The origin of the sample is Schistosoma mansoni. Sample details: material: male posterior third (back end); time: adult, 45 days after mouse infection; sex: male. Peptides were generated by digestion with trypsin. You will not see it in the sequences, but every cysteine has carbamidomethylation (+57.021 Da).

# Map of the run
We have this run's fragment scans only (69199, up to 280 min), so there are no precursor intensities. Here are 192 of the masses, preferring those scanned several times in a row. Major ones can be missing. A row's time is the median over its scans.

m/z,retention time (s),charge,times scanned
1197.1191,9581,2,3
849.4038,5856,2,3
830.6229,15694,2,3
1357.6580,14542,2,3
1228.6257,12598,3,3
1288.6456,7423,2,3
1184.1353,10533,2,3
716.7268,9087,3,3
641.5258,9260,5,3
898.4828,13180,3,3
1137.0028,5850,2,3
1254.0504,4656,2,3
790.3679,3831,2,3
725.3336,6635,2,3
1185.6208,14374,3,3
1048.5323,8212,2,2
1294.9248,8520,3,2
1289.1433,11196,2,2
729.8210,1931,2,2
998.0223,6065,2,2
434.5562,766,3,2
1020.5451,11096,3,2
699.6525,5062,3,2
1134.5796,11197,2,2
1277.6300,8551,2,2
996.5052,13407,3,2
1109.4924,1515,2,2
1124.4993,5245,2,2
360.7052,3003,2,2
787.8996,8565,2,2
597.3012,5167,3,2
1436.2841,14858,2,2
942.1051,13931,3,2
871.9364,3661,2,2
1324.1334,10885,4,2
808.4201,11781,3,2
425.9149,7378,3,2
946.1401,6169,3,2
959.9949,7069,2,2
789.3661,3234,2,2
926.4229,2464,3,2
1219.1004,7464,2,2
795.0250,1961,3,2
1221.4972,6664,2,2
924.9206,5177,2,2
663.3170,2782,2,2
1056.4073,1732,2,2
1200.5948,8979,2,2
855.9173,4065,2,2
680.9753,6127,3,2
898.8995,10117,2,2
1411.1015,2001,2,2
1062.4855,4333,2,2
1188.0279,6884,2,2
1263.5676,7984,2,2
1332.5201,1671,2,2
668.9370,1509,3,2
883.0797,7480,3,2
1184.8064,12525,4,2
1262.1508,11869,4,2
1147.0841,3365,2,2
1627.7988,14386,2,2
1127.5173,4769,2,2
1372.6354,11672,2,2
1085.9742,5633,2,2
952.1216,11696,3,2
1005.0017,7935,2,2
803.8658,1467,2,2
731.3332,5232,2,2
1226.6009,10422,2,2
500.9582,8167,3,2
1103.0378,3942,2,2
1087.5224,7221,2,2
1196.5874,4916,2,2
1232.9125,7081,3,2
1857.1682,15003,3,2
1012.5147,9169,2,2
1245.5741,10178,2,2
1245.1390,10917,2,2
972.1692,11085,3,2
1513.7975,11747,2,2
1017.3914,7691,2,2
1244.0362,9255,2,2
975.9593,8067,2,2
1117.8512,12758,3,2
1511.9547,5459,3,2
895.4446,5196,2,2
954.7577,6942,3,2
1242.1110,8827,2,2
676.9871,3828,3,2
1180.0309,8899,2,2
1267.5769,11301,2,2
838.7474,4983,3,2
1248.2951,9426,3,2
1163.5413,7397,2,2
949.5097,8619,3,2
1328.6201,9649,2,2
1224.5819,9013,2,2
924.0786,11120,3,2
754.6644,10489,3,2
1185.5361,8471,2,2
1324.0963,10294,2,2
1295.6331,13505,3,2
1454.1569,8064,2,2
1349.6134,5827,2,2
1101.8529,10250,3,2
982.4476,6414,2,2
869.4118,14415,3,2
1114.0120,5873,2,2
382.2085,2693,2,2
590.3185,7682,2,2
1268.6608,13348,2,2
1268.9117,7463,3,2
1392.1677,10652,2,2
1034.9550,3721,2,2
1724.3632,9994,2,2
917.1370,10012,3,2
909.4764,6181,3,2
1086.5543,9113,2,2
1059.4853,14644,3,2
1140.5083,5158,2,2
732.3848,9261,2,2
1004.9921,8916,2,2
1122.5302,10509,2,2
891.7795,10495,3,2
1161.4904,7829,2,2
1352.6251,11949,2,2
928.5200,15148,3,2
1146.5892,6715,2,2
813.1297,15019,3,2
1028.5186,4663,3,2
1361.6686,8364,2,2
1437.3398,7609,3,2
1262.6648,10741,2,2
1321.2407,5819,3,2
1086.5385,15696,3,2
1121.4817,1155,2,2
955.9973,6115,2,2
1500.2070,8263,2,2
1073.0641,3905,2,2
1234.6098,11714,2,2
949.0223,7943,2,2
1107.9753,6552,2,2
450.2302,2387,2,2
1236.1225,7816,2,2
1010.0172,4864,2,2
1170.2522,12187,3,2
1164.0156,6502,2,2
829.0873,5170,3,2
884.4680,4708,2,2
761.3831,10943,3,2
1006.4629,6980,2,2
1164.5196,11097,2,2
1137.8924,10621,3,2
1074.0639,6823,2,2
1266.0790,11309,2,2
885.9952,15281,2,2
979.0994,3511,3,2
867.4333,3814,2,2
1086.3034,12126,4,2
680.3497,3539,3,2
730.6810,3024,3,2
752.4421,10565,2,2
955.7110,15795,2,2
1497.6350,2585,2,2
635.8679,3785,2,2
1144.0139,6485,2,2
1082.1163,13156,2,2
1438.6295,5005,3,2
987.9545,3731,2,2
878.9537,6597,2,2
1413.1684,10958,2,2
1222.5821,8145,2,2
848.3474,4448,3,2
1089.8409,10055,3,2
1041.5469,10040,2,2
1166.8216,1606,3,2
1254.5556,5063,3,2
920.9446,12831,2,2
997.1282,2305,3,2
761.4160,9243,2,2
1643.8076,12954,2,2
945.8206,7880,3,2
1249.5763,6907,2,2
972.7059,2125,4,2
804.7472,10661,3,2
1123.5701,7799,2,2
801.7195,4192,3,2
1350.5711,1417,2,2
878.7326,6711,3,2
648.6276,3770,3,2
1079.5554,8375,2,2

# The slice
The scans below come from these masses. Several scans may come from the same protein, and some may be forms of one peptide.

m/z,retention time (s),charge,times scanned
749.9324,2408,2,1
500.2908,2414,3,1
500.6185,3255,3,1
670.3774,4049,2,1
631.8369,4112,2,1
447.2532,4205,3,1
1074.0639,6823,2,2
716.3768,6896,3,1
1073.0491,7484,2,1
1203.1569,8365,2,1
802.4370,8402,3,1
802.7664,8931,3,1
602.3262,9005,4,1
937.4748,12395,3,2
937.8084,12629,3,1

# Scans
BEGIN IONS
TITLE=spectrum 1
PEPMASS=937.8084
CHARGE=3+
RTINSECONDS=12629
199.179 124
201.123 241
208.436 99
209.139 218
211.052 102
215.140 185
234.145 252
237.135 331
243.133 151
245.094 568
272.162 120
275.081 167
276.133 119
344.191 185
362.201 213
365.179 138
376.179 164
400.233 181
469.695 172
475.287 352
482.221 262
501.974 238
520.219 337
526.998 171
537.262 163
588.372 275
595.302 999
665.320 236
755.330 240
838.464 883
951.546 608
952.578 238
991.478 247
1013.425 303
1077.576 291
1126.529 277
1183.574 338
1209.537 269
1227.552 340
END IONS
Best match: HVNMICGGSGITPM(ox)FQLLSYILQSK at M+1
Conf.: fairly confident, 85%
Competing matches: HVNMICGGSGITP(ox)MFQLLSYILQSK at M+1, doubtful, 10%
Peak annotations (first sequence): b5 = 595.302, y7 = 838.464, y8 = 951.546, internal-PM(ox) = 245.094, y4 = 475.287, b12 = 1227.552, internal-PM(ox)FQ = 520.219, b2 = 237.135, b10 = 1013.425, y5 = 588.372, b12-H2O = 1209.537, b4 = 482.221, y2 = 234.145, internal-LS = 201.123, b6 = 755.330, a2 = 209.139, y3 = 362.201, internal-IT = 215.140, y3-H2O = 344.191, b9-H2O(2+) = 469.695, internal-CGG = 275.081, internal-GIT = 272.162, internal-FQ = 276.133

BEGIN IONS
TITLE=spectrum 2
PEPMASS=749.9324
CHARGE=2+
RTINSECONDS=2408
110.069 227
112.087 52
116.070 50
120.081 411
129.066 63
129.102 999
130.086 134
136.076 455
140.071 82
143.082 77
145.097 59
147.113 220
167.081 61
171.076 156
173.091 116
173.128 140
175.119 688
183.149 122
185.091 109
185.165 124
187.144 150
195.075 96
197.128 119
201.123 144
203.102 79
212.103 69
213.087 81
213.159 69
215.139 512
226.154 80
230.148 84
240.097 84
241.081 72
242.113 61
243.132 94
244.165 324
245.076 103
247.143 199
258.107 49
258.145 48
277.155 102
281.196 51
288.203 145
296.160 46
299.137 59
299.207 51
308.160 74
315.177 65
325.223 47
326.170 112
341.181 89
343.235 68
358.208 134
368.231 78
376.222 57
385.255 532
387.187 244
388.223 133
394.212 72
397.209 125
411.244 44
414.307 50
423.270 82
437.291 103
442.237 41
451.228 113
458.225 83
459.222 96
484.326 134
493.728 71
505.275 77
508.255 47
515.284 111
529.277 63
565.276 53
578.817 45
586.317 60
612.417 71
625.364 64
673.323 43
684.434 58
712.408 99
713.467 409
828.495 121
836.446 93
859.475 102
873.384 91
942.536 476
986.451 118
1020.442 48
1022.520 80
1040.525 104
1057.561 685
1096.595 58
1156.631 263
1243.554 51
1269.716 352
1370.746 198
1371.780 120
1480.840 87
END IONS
Best match: KTLVDNDTKVPLR
Conf.: confident, 99%
Peak annotations: y1 = 175.119, y9 = 1057.561, y3 = 385.255, y8 = 942.536, y6 = 713.467, y11 = 1269.716, y10 = 1156.631, y2 = 288.203, y4 = 484.326, y7 = 828.495, y9-NH3 = 1040.525, internal-NDTK = 459.222, b2 = 230.148, y3-NH3 = 368.231, y5 = 612.417, b3 = 343.235, b10-H2O = 1096.595, immonium R-NH3 = 112.087, b3-H2O = 325.223, y10(2+) = 578.817

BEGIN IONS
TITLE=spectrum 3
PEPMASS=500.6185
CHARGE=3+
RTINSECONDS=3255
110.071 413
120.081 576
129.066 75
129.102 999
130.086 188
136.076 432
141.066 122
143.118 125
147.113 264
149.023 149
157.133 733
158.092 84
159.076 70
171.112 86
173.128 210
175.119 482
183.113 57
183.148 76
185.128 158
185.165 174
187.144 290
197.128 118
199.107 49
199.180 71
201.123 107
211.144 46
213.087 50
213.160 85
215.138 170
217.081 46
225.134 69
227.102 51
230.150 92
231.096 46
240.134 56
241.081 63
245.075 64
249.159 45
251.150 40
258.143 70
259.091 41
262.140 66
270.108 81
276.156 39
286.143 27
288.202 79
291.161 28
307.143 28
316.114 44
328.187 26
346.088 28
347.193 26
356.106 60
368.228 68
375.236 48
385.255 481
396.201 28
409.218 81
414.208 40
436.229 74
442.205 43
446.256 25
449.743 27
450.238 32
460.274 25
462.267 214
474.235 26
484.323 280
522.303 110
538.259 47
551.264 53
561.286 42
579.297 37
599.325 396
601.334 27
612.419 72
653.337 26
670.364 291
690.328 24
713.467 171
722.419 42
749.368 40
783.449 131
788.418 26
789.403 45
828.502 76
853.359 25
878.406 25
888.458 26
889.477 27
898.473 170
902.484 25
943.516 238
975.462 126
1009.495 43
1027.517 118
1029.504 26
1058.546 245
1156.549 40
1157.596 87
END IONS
Relative to scan 2, the neutral mass is about 0.98 Da heavier. The peaks in common include that scan's b2, y1, y2, y3, y4, y5 and y6. Shifted by that mass: that scan's y8 to 943.516, y9 to 1058.546.
Best match: KTLVDN(deam)DTKVPLR
Conf.: confident, 99%
Peak annotations: y1 = 175.119, y3 = 385.255, y4 = 484.323, y9 = 1058.546, y8 = 943.516, y6 = 713.467, b2 = 230.150, y1-NH3 = 158.092, y2 = 288.202, y5 = 612.419, y3-NH3 = 368.228, internal-DN(deam)D = 346.088, internal-LVD = 328.187

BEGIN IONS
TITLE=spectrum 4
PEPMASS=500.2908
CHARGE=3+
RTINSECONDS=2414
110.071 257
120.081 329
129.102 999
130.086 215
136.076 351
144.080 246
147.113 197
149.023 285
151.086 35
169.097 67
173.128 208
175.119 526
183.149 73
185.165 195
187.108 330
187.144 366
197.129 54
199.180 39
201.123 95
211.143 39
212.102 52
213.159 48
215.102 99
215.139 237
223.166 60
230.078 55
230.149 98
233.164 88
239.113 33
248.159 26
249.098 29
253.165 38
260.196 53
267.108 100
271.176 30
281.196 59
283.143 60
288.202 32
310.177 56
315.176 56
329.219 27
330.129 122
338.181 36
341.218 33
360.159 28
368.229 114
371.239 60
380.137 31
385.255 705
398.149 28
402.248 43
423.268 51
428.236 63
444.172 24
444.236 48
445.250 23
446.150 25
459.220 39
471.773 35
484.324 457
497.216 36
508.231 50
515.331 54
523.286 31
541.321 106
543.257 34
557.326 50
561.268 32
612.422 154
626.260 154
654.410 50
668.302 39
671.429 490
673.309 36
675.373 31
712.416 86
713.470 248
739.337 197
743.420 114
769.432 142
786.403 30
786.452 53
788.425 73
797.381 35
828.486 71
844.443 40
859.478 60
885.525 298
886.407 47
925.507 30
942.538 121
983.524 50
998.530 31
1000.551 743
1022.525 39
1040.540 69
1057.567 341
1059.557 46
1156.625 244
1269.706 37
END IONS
Same neutral mass as scan 2, at another charge and at about the same time. Shared peaks include scan 2's y4, y5, y6, y7, y8, y9, y10 and y11.
Best match: KTLVDNDTKVPLR
Conf.: confident, 99%
Peak annotations: y3 = 385.255, y1 = 175.119, y4 = 484.324, y9 = 1057.567, y6 = 713.470, y10 = 1156.625, y5 = 612.422, y8 = 942.538, y3-NH3 = 368.229, b2 = 230.149, y7 = 828.486, y9-NH3 = 1040.540, b5 = 557.326, internal-NDTK = 459.220, y11 = 1269.706, y8(2+) = 471.773, y2 = 288.202, b9-NH3 = 998.530, y2-NH3 = 271.176, b7 = 786.403, y8-NH3 = 925.507, internal-TKV = 329.219, internal-DNDT = 446.150, internal-VDND = 444.172

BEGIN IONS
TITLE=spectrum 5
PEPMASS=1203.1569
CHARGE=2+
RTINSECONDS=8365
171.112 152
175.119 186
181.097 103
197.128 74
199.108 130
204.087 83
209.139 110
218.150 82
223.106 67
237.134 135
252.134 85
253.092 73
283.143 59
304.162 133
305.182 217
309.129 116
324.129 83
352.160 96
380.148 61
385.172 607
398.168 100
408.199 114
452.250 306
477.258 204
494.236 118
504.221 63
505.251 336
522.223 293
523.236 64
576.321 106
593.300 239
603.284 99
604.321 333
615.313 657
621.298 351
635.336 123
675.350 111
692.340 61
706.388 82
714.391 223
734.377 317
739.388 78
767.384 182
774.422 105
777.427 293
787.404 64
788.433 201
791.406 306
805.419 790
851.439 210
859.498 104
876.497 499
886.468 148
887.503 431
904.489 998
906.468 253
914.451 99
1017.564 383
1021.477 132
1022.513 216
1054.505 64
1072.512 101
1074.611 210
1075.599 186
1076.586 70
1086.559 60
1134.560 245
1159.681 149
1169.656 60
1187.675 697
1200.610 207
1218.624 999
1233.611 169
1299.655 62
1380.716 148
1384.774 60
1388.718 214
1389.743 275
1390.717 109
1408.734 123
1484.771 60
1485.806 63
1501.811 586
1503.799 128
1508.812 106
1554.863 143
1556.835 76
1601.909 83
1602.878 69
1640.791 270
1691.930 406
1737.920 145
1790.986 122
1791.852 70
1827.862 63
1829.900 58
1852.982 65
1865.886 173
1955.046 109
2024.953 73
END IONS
Best match: LGLPTADHVLGLPVGNHVYFSAK
Conf.: confident, 99%
Peak annotations: y11 = 1218.624, b9 = 904.489, b8 = 805.419, b12 = 1187.675, y5 = 615.313, internal-PTAD = 385.172, y14 = 1501.811, a9 = 876.497, b17 = 1691.930, b10 = 1017.564, internal-PTADHV = 621.298, internal-PVGNH = 505.251, internal-PVGNHV = 604.321, y4 = 452.250, a8 = 777.427, y3 = 305.182, y9 = 1022.513, y13 = 1388.718, y7 = 851.439, y11-H2O = 1200.610, b2 = 171.112, a12 = 1159.681, b9-H2O = 886.468, b16 = 1554.863, internal-HV = 237.134, internal-PT = 199.108, b18 = 1790.986, internal-GNH = 309.129, internal-VGNH = 408.199, internal-HV-CO = 209.139, internal-PT-H2O = 181.097, internal-YFS = 398.168, internal-DHV = 352.160, internal-ADH = 324.129, y2 = 218.150, internal-PV = 197.128, internal-DH = 253.092, y17 = 1852.982, b8-H2O = 787.404, y14-NH3 = 1484.771, b12-H2O = 1169.656

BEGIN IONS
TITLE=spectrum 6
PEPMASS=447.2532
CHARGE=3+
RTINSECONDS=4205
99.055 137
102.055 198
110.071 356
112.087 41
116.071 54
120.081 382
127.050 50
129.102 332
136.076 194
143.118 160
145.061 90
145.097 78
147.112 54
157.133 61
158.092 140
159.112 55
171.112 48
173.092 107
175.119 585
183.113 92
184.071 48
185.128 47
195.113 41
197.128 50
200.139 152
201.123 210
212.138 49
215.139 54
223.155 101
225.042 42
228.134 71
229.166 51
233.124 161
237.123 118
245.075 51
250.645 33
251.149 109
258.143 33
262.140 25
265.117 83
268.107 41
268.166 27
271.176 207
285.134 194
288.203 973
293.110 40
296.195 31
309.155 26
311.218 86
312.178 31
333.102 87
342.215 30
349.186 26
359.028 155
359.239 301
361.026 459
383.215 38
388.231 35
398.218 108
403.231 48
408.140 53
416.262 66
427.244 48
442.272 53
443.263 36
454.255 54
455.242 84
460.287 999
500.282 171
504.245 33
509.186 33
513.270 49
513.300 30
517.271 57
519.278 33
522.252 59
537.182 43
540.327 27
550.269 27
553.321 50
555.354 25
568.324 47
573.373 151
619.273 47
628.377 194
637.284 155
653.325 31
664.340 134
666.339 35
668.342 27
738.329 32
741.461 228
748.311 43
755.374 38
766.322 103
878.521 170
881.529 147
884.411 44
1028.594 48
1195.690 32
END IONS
Best match: GSGLFHIKPDLR
Conf.: confident, 99%
Peak annotations: y2 = 288.203, y1 = 175.119, immonium F = 120.081, immonium H = 110.071, y6 = 741.461, y2-NH3 = 271.176, y5 = 628.377, y4 = 500.282, y7 = 878.521, y1-NH3 = 158.092, internal-LFH = 398.218, b2 = 145.061, internal-GLFH = 455.242, b2-H2O = 127.050, y3 = 403.231, b3-H2O = 184.071, immonium R-NH3 = 112.087, y4(2+) = 250.645, internal-SGL = 258.143, y10 = 1195.690, y8(2+) = 513.300
Probable second peptide in the scan: KTYEDEITALR [z=3] - y3 = 359.239, y4 = 460.287, b4 = 522.252, y5 = 573.373, b5 = 637.284, b6 = 766.322

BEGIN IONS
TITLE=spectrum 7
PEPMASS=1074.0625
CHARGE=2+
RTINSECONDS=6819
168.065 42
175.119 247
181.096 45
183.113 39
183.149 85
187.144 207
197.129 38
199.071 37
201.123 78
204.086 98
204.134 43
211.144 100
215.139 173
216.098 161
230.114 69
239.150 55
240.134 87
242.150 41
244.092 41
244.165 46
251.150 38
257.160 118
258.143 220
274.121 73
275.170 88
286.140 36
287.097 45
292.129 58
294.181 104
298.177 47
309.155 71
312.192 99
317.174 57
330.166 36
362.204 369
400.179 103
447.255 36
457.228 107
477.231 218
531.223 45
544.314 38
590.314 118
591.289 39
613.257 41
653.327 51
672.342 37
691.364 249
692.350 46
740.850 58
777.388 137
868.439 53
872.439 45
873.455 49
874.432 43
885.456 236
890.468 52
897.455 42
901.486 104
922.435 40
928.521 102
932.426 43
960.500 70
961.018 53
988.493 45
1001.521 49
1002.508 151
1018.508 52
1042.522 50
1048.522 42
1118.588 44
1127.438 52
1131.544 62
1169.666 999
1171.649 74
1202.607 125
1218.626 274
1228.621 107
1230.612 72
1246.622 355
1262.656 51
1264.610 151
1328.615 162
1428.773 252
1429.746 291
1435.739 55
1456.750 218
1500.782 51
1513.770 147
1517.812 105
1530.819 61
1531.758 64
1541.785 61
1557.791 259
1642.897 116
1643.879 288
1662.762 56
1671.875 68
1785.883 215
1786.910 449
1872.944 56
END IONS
Best match: LDGNMVVRPYTPITLDSQK
Conf.: confident, 99%
Peak annotations: y3 = 362.204, b11 = 1246.622, a11 = 1218.626, b14 = 1557.791, y6 = 691.364, b8 = 885.456, a3 = 258.143, y4 = 477.231, b13 = 1456.750, y2-H2O = 257.160, y5 = 590.314, b11-H2O = 1228.621, y13 = 1517.812, y8 = 901.486, internal-TPI-H2O = 294.181, b4 = 400.179, internal-TPI = 312.192, y2 = 275.170, a2 = 201.123, b17 = 1872.944, b8-NH3 = 868.439, y11 = 1262.656, y13-NH3 = 1500.782, internal-DGN = 287.097, b5 = 531.223, b6-NH3 = 613.257, b12(2+) = 672.342, internal-TLD = 330.166, b3 = 286.140

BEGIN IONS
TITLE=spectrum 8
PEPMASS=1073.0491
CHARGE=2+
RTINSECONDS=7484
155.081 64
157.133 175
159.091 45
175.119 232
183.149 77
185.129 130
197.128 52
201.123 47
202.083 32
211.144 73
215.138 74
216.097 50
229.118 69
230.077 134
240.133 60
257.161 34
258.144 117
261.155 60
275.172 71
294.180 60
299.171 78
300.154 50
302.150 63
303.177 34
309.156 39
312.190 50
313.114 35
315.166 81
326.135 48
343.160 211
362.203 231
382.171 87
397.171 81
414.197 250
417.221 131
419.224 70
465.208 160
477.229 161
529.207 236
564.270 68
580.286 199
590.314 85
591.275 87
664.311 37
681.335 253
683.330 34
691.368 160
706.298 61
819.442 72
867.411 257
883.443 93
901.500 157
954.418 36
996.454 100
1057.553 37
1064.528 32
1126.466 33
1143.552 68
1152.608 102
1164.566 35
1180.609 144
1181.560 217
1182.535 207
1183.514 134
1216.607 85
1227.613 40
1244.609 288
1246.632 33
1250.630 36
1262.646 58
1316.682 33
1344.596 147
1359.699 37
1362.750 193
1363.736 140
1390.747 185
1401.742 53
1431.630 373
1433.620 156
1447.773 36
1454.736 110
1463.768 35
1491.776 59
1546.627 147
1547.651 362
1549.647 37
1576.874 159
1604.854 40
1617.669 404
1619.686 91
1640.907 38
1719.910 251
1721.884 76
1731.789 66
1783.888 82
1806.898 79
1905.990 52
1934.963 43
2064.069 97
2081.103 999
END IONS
Best match: LD(-h2o)GNM(ox)VVRPYTPITLDSQK
Conf.: tentative, 45%
Peak annotations: b11 = 1244.609, b16-CH4SO = 1719.910, b5 = 529.207, y3 = 362.203, b13-CH4SO = 1390.747, y4 = 477.229, b5-CH4SO = 465.208, y6 = 691.368, y8 = 901.500, b11-CH4SO = 1180.609, y2-NH3 = 258.144, b13 = 1454.736, b8 = 883.443, b4 = 382.171, y5 = 590.314, a11 = 1216.607, b16 = 1783.888, b8-CH4SO = 819.442, y2 = 275.172, b10 = 1143.552, a3 = 240.133, y11 = 1262.646, y12-NH3 = 1401.742, y17 = 1934.963, y2-H2O = 257.161, precursor-NH3(2+) = 1064.528

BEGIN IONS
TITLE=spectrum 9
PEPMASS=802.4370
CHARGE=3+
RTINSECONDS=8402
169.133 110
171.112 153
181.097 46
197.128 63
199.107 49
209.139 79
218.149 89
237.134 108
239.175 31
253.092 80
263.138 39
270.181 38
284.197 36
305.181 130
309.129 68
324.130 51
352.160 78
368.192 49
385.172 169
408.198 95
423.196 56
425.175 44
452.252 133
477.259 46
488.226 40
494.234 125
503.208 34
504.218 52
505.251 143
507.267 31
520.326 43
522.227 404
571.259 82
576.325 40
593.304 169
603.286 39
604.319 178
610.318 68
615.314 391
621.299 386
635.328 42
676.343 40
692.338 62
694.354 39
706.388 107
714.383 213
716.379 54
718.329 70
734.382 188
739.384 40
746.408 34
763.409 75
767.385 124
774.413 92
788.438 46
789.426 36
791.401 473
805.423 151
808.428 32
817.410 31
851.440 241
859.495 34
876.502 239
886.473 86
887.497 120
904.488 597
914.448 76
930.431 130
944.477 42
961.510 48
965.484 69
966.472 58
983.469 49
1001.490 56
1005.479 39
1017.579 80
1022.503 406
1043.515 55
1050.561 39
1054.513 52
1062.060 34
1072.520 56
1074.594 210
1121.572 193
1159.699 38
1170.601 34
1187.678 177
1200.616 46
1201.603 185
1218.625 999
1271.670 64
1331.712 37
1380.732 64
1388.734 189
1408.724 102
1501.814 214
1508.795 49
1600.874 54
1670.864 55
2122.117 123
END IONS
The same neutral mass as scan 5, in a different charge state. Recurring here: scan 5's y3, y4, y5, y7, y9, y11, y13 and y14.
Best match: LGLPTADHVLGLPVGNHVYFSAK
Conf.: confident, 99%
Peak annotations: y11 = 1218.625, b9 = 904.488, y9 = 1022.503, internal-PTADH = 522.227, y5 = 615.314, internal-PTADHV = 621.299, y7 = 851.440, y14 = 1501.814, y6 = 714.383, b11 = 1074.594, y10 = 1121.572, y13 = 1388.734, y11-NH3 = 1201.603, internal-PVGNHV = 604.319, b12 = 1187.678, internal-PTAD = 385.172, b2 = 171.112, b8 = 805.423, internal-PVGNH = 505.251, y4 = 452.252, y3 = 305.181, y20 = 2122.117, internal-PV-CO = 169.133, internal-HV = 237.134, internal-VGNH = 408.198, y2 = 218.149, b9-H2O = 886.473, internal-DH = 253.092, b10 = 1017.579, internal-HV-CO = 209.139, internal-DHV = 352.160, y8 = 965.484, internal-GNH = 309.129, internal-PV = 197.128, internal-ADHV = 423.196, y15 = 1600.874, internal-ADH = 324.130, internal-PT = 199.107, internal-PVGN = 368.192, y11-H2O = 1200.616, internal-PT-H2O = 181.097, internal-TADH = 425.175, y9-NH3 = 1005.479, internal-VY = 263.138, internal-VLG = 270.181, y12 = 1331.712, b3 = 284.197

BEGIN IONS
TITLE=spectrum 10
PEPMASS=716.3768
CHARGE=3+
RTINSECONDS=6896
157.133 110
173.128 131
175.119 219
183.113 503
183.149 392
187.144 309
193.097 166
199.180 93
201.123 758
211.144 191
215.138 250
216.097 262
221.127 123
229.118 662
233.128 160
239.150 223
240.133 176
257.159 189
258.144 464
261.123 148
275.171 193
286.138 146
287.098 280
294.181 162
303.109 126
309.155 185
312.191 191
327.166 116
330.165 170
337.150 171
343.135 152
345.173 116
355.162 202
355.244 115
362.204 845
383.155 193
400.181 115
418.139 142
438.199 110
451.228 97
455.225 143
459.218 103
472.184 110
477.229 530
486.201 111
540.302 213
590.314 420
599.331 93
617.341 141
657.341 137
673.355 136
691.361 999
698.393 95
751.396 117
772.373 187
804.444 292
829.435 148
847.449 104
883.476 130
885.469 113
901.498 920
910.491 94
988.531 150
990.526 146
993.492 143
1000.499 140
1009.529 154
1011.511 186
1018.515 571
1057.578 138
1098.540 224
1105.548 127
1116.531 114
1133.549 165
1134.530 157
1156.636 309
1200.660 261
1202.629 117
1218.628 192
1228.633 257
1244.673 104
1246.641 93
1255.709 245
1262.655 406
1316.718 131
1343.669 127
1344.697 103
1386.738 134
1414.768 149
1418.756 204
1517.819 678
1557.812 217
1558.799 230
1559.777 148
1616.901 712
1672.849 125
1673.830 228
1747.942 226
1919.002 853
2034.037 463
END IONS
The same neutral mass as scan 7, in a different charge state. The peaks in common include scan 7's y2, y3, y4, y5, y6, y8, y11 and y13.
Best match: LDGNMVVRPYTPITLDSQK
Conf.: confident, 99%
Peak annotations: y6 = 691.361, y8 = 901.498, y17 = 1919.002, y3 = 362.204, a2 = 201.123, y14 = 1616.901, y13 = 1517.819, b2 = 229.118, y4 = 477.229, a3 = 258.144, y18 = 2034.037, y5 = 590.314, y11 = 1262.655, internal-PI-CO = 183.149, internal-IT-CO = 187.144, y7 = 804.444, internal-DGN = 287.098, internal-SQ = 216.097, internal-IT = 215.138, y15 = 1747.942, b14 = 1557.812, internal-PITLD = 540.302, y12 = 1418.756, y2 = 275.171, b4-NH3 = 383.155, a11 = 1218.628, internal-PI = 211.144, internal-TPI = 312.191, y2-H2O = 257.159, internal-TLD = 330.165, internal-TPI-H2O = 294.181, internal-PY-CO = 233.128, internal-PY = 261.123, b3 = 286.138, internal-DGNM = 418.139, y6-H2O = 673.355, y8-H2O = 883.476, b12 = 1343.669, internal-GNM = 303.109, y3-NH3 = 345.173, internal-VVR = 355.244, b4 = 400.181, b8 = 885.469, y4-H2O = 459.218, b11 = 1246.641

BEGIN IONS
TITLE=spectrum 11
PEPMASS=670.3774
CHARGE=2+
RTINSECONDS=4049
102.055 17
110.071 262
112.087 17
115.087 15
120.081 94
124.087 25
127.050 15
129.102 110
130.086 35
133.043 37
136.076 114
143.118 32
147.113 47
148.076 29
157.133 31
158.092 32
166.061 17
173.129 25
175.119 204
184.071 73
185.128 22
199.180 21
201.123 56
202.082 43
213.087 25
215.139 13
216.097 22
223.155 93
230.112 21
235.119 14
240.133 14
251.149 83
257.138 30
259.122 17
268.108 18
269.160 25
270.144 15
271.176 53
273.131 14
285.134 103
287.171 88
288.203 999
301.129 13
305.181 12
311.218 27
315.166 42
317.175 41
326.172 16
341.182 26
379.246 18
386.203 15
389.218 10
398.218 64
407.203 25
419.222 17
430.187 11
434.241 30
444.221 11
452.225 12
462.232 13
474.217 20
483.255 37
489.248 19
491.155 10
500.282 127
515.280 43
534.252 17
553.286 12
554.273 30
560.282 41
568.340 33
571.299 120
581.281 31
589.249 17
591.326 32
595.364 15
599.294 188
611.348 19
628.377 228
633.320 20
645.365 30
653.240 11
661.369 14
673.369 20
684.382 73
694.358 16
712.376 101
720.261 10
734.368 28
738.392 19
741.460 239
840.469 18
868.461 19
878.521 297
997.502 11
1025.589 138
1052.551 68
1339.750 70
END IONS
The same neutral mass as scan 6, at another charge, but 3 min earlier. The peaks in common include that scan's y1, y2, y4, y5, y6 and y7.
Best match: GSGLFHIKPDLR
Conf.: confident, 99%
Peak annotations: y2 = 288.203, y7 = 878.521, immonium H = 110.071, y6 = 741.460, y5 = 628.377, y1 = 175.119, b6 = 599.294, y8 = 1025.589, y4 = 500.282, a6 = 571.299, internal-FH = 285.134, b7 = 712.376, immonium F = 120.081, internal-HI-CO = 223.155, a4 = 287.171, internal-HI = 251.149, a7 = 684.382, b3-H2O = 184.071, precursor = 1339.750, b10 = 1052.551, internal-LFH = 398.218, y2-NH3 = 271.176, b3 = 202.082, b4 = 315.166, y4-NH3 = 483.255, y1-NH3 = 158.092, b6-H2O = 581.281, a5 = 434.241, internal-FH-CO = 257.138, internal-KPD = 341.182, internal-PD = 213.087, y5-NH3 = 611.348, b8 = 840.469, internal-HIK = 379.246, immonium R-NH3 = 112.087, internal-PDL = 326.172, y3-NH3 = 386.203, b2-H2O = 127.050, precursor-H2O(2+) = 661.369, b5 = 462.232, b5-H2O = 444.221

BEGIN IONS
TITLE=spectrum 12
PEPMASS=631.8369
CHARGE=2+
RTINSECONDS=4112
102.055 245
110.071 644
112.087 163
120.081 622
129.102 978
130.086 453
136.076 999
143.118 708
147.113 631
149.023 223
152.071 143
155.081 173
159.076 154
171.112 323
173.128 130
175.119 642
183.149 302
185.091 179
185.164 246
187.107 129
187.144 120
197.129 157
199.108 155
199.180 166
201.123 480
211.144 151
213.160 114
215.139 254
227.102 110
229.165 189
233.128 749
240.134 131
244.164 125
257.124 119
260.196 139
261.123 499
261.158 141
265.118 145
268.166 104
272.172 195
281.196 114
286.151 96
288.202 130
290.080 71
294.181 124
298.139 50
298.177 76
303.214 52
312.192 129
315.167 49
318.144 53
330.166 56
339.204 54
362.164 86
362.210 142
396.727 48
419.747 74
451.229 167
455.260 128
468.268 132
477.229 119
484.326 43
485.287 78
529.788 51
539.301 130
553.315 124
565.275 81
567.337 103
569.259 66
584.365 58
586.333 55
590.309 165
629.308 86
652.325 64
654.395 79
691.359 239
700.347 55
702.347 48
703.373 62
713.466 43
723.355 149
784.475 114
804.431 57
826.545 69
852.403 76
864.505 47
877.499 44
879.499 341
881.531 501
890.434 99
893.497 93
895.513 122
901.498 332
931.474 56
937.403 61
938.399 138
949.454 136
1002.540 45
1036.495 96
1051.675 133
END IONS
Compared with scan 10, this peptide measures about 884.45 Da lighter. Recurring here: that scan's y4, y5, y6 and y8.
Best match: PYTPITLDSQK
Conf.: confident, 99%
Peak annotations: immonium Y = 136.076, y1-H2O = 129.102, a2 = 233.128, y1 = 147.113, b2 = 261.123, y1-NH3 = 130.086, y8 = 901.498, y6 = 691.359, y5 = 590.309, internal-TPI = 312.192, internal-TPI-H2O = 294.181, y4 = 477.229, internal-TLD = 330.166, y9 = 1002.540

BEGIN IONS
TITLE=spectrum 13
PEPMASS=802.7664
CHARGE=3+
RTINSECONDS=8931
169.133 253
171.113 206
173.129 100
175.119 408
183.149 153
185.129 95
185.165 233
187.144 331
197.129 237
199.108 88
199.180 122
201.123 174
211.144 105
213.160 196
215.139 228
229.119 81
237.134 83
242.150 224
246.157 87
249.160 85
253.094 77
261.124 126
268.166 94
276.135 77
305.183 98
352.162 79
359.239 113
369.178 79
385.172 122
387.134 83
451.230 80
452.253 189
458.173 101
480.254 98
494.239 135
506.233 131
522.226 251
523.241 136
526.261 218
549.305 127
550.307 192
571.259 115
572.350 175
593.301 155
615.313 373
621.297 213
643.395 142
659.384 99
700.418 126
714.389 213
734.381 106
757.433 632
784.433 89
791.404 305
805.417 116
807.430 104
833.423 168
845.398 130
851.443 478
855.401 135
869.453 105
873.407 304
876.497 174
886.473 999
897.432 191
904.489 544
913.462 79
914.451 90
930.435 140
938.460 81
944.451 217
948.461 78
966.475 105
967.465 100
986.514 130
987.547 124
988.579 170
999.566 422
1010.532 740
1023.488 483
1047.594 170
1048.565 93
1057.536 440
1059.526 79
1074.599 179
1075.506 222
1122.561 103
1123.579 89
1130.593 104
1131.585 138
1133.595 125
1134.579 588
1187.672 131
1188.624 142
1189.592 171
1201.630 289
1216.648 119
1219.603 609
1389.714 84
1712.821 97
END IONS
Relative to scan 5, this peptide measures about 0.98 Da heavier. Shared peaks include that scan's b2, b8, b9, b12, y3, y4, y5 and y7. Moved by the same mass: that scan's y9 to 1023.488, y11 to 1219.603, y13 to 1389.714.
Best match: LGLPTADHVLGLPVGN(deam)HVYFSAK
Conf.: confident, 99%
Peak annotations: b9-H2O = 886.473, y11 = 1219.603, b9 = 904.489, y9 = 1023.488, y7 = 851.443, b10-H2O = 999.566, y5 = 615.313, internal-PTADHV = 621.297, y6 = 714.389, b2 = 171.113, y4 = 452.253, b11 = 1074.599, a9 = 876.497, y2-NH3 = 201.123, y7-H2O = 833.423, internal-PVGN(deam)H = 506.233, b12 = 1187.672, internal-PTAD = 385.172, b8 = 805.417, y8 = 966.475, b22(2+) = 1130.593, y10 = 1122.561, y3 = 305.183, internal-GLP = 268.166, y13 = 1389.714, internal-DHV = 352.162, internal-PVGN(deam) = 369.178, y8-H2O = 948.461

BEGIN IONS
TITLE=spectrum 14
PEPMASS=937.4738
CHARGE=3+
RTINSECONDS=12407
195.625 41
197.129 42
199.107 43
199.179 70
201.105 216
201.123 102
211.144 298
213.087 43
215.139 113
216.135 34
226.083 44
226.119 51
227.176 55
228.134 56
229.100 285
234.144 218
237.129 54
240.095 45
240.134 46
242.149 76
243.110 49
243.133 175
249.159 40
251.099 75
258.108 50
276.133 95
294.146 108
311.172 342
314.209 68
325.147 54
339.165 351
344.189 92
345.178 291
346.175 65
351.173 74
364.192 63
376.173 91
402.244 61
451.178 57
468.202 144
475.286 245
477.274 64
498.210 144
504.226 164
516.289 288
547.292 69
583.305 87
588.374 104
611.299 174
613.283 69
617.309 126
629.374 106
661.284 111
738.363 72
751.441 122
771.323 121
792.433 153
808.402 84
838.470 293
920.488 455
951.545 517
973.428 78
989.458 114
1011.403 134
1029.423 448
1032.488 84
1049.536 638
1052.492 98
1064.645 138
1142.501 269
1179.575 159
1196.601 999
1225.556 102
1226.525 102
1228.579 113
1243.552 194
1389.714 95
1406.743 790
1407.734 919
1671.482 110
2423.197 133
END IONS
Best match: HVNM(ox)ICGGSGITPMFQLLSYILQSK
Conf.: confident, 99%
Peak annotations: y8 = 951.545, b10 = 1029.423, y7 = 838.470, y3-NH3 = 345.178, b11 = 1142.501, y4 = 475.286, y2 = 234.144, b12 = 1243.552, b5 = 611.299, internal-PMFQ = 504.226, b4 = 498.210, y9 = 1064.645, b10-H2O = 1011.403, internal-PMFQL = 617.309, y6 = 751.441, b6 = 771.323, y5 = 588.374, b12-H2O = 1225.556, b12-NH3 = 1226.525, y3-H2O = 344.189, a5 = 583.305, b3 = 351.173, b12-H2O(2+) = 613.283, internal-LLS = 314.209, y2-H2O = 216.135

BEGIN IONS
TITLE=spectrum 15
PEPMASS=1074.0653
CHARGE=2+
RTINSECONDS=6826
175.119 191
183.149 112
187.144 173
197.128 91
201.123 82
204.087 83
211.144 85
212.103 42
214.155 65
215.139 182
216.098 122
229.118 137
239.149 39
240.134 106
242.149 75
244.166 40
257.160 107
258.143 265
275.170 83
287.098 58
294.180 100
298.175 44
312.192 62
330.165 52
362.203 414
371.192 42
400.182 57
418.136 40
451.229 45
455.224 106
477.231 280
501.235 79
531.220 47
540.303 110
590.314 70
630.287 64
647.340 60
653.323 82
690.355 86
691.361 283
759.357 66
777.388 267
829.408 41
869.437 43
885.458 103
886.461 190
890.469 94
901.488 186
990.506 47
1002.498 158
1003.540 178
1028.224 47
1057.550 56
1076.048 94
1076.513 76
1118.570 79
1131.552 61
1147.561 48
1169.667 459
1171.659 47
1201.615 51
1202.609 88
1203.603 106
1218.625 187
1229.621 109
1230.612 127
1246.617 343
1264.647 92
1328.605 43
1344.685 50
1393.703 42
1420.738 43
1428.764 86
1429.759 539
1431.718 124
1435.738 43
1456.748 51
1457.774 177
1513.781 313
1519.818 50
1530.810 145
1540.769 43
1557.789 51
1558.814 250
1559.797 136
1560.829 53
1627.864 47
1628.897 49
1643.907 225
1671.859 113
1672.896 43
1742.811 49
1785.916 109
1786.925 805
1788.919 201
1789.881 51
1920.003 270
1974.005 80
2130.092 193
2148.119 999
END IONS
The same precursor as scan 7 and at about the same time. Recurring here: scan 7's b13, b14, y2, y3, y4, y5, y6 and y8.
Best match: LDGNMVVRPYTPITLDSQK
Conf.: confident, 99%
Peak annotations: y3 = 362.203, b11 = 1246.617, y6 = 691.361, y4 = 477.231, a3 = 258.143, a11 = 1218.625, y8 = 901.488, b2 = 229.118, internal-PITLD = 540.303, b16 = 1785.916, y2-H2O = 257.160, b8 = 885.458, internal-TPI-H2O = 294.180, a13 = 1428.764, y2 = 275.170, a2 = 201.123, y5 = 590.314, b6 = 630.287, internal-TPI = 312.192, internal-DGN = 287.098, b4 = 400.182, internal-TLD = 330.165, b13 = 1456.748, b14 = 1557.789, b5 = 531.220, b14-NH3 = 1540.769, internal-DGNM = 418.136

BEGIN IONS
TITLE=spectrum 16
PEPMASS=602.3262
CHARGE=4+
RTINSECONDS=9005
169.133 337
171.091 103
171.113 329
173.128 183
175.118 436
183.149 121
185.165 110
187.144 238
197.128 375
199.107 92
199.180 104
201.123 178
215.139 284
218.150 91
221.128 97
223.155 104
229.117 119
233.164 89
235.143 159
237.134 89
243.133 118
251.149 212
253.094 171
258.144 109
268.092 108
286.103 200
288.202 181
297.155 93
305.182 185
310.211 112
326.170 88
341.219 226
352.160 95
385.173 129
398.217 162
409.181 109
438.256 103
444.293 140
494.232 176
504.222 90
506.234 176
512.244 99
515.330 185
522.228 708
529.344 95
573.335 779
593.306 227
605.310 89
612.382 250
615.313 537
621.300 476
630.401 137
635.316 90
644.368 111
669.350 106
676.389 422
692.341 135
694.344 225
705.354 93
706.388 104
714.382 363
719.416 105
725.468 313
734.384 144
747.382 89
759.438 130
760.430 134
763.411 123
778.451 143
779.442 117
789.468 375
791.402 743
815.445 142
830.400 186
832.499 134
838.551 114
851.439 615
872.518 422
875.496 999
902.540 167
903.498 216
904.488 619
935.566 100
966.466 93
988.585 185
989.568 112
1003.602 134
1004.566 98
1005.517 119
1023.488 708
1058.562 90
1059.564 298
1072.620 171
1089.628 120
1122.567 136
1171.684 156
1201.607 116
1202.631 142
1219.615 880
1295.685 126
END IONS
Same neutral mass as scan 13, in a different charge state. Recurring here: that scan's b9, y3, y5, y6, y7, y8, y9 and y11.
Best match: LGLPTADHVLGLPVGN(deam)HVYFSAK
Conf.: confident, 99%
Peak annotations: y11 = 1219.615, internal-PTADH = 522.228, y9 = 1023.488, b9 = 904.488, y7 = 851.439, y5 = 615.313, internal-PTADHV = 621.300, y6 = 714.382, b2 = 171.113, y3 = 305.182, y2-NH3 = 201.123, internal-PVGN(deam)H = 506.234, internal-PTAD = 385.173, y11-H2O = 1201.607, internal-LPV = 310.211, internal-VGN(deam)H = 409.181, y9(2+) = 512.244, internal-DHV = 352.160, y8 = 966.466, y2 = 218.150

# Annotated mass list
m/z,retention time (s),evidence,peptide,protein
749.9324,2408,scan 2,KTLVDNDTKVPLR,NADH-cytochrome b5 reductase (G4LXR9)
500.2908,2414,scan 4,KTLVDNDTKVPLR,NADH-cytochrome b5 reductase (G4LXR9)
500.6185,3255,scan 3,KTLVDN(deam)DTKVPLR,NADH-cytochrome b5 reductase (G4LXR9)
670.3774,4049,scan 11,GSGLFHIKPDLR,NADH-cytochrome b5 reductase (G4LXR9)
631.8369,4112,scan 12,PYTPITLDSQK,NADH-cytochrome b5 reductase (G4LXR9)
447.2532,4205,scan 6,GSGLFHIKPDLR,NADH-cytochrome b5 reductase (G4LXR9)
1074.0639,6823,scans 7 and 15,LDGNMVVRPYTPITLDSQK,NADH-cytochrome b5 reductase (G4LXR9)
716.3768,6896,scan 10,LDGNMVVRPYTPITLDSQK,NADH-cytochrome b5 reductase (G4LXR9)
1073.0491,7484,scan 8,LD(-h2o)GNM(ox)VVRPYTPITLDSQK (only a guess),"NADH-cytochrome b5 reductase (G4LXR9), if the peptide is right"
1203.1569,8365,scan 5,LGLPTADHVLGLPVGNHVYFSAK,NADH-cytochrome b5 reductase (G4LXR9)
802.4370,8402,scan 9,LGLPTADHVLGLPVGNHVYFSAK,NADH-cytochrome b5 reductase (G4LXR9)
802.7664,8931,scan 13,LGLPTADHVLGLPVGN(deam)HVYFSAK,NADH-cytochrome b5 reductase (G4LXR9)
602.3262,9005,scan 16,LGLPTADHVLGLPVGN(deam)HVYFSAK,NADH-cytochrome b5 reductase (G4LXR9)
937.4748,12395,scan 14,HVNM(ox)ICGGSGITPMFQLLSYILQSK,NADH-cytochrome b5 reductase (G4LXR9)
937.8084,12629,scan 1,HVNMICGGSGITPM(ox)FQLLSYILQSK at M+1 (site uncertain),NADH-cytochrome b5 reductase (G4LXR9)

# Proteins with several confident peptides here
- Scans 1, 2, 3, 4, 5, 6, 7, 9, 10, 11, 12, 13, 14, 15 and 16: 6 peptides of NADH-cytochrome b5 reductase (G4LXR9). These scans cover residues 37-49, 65-106, 156-167 and 177-201 of its 304 residues. Scan 8 may belong here too.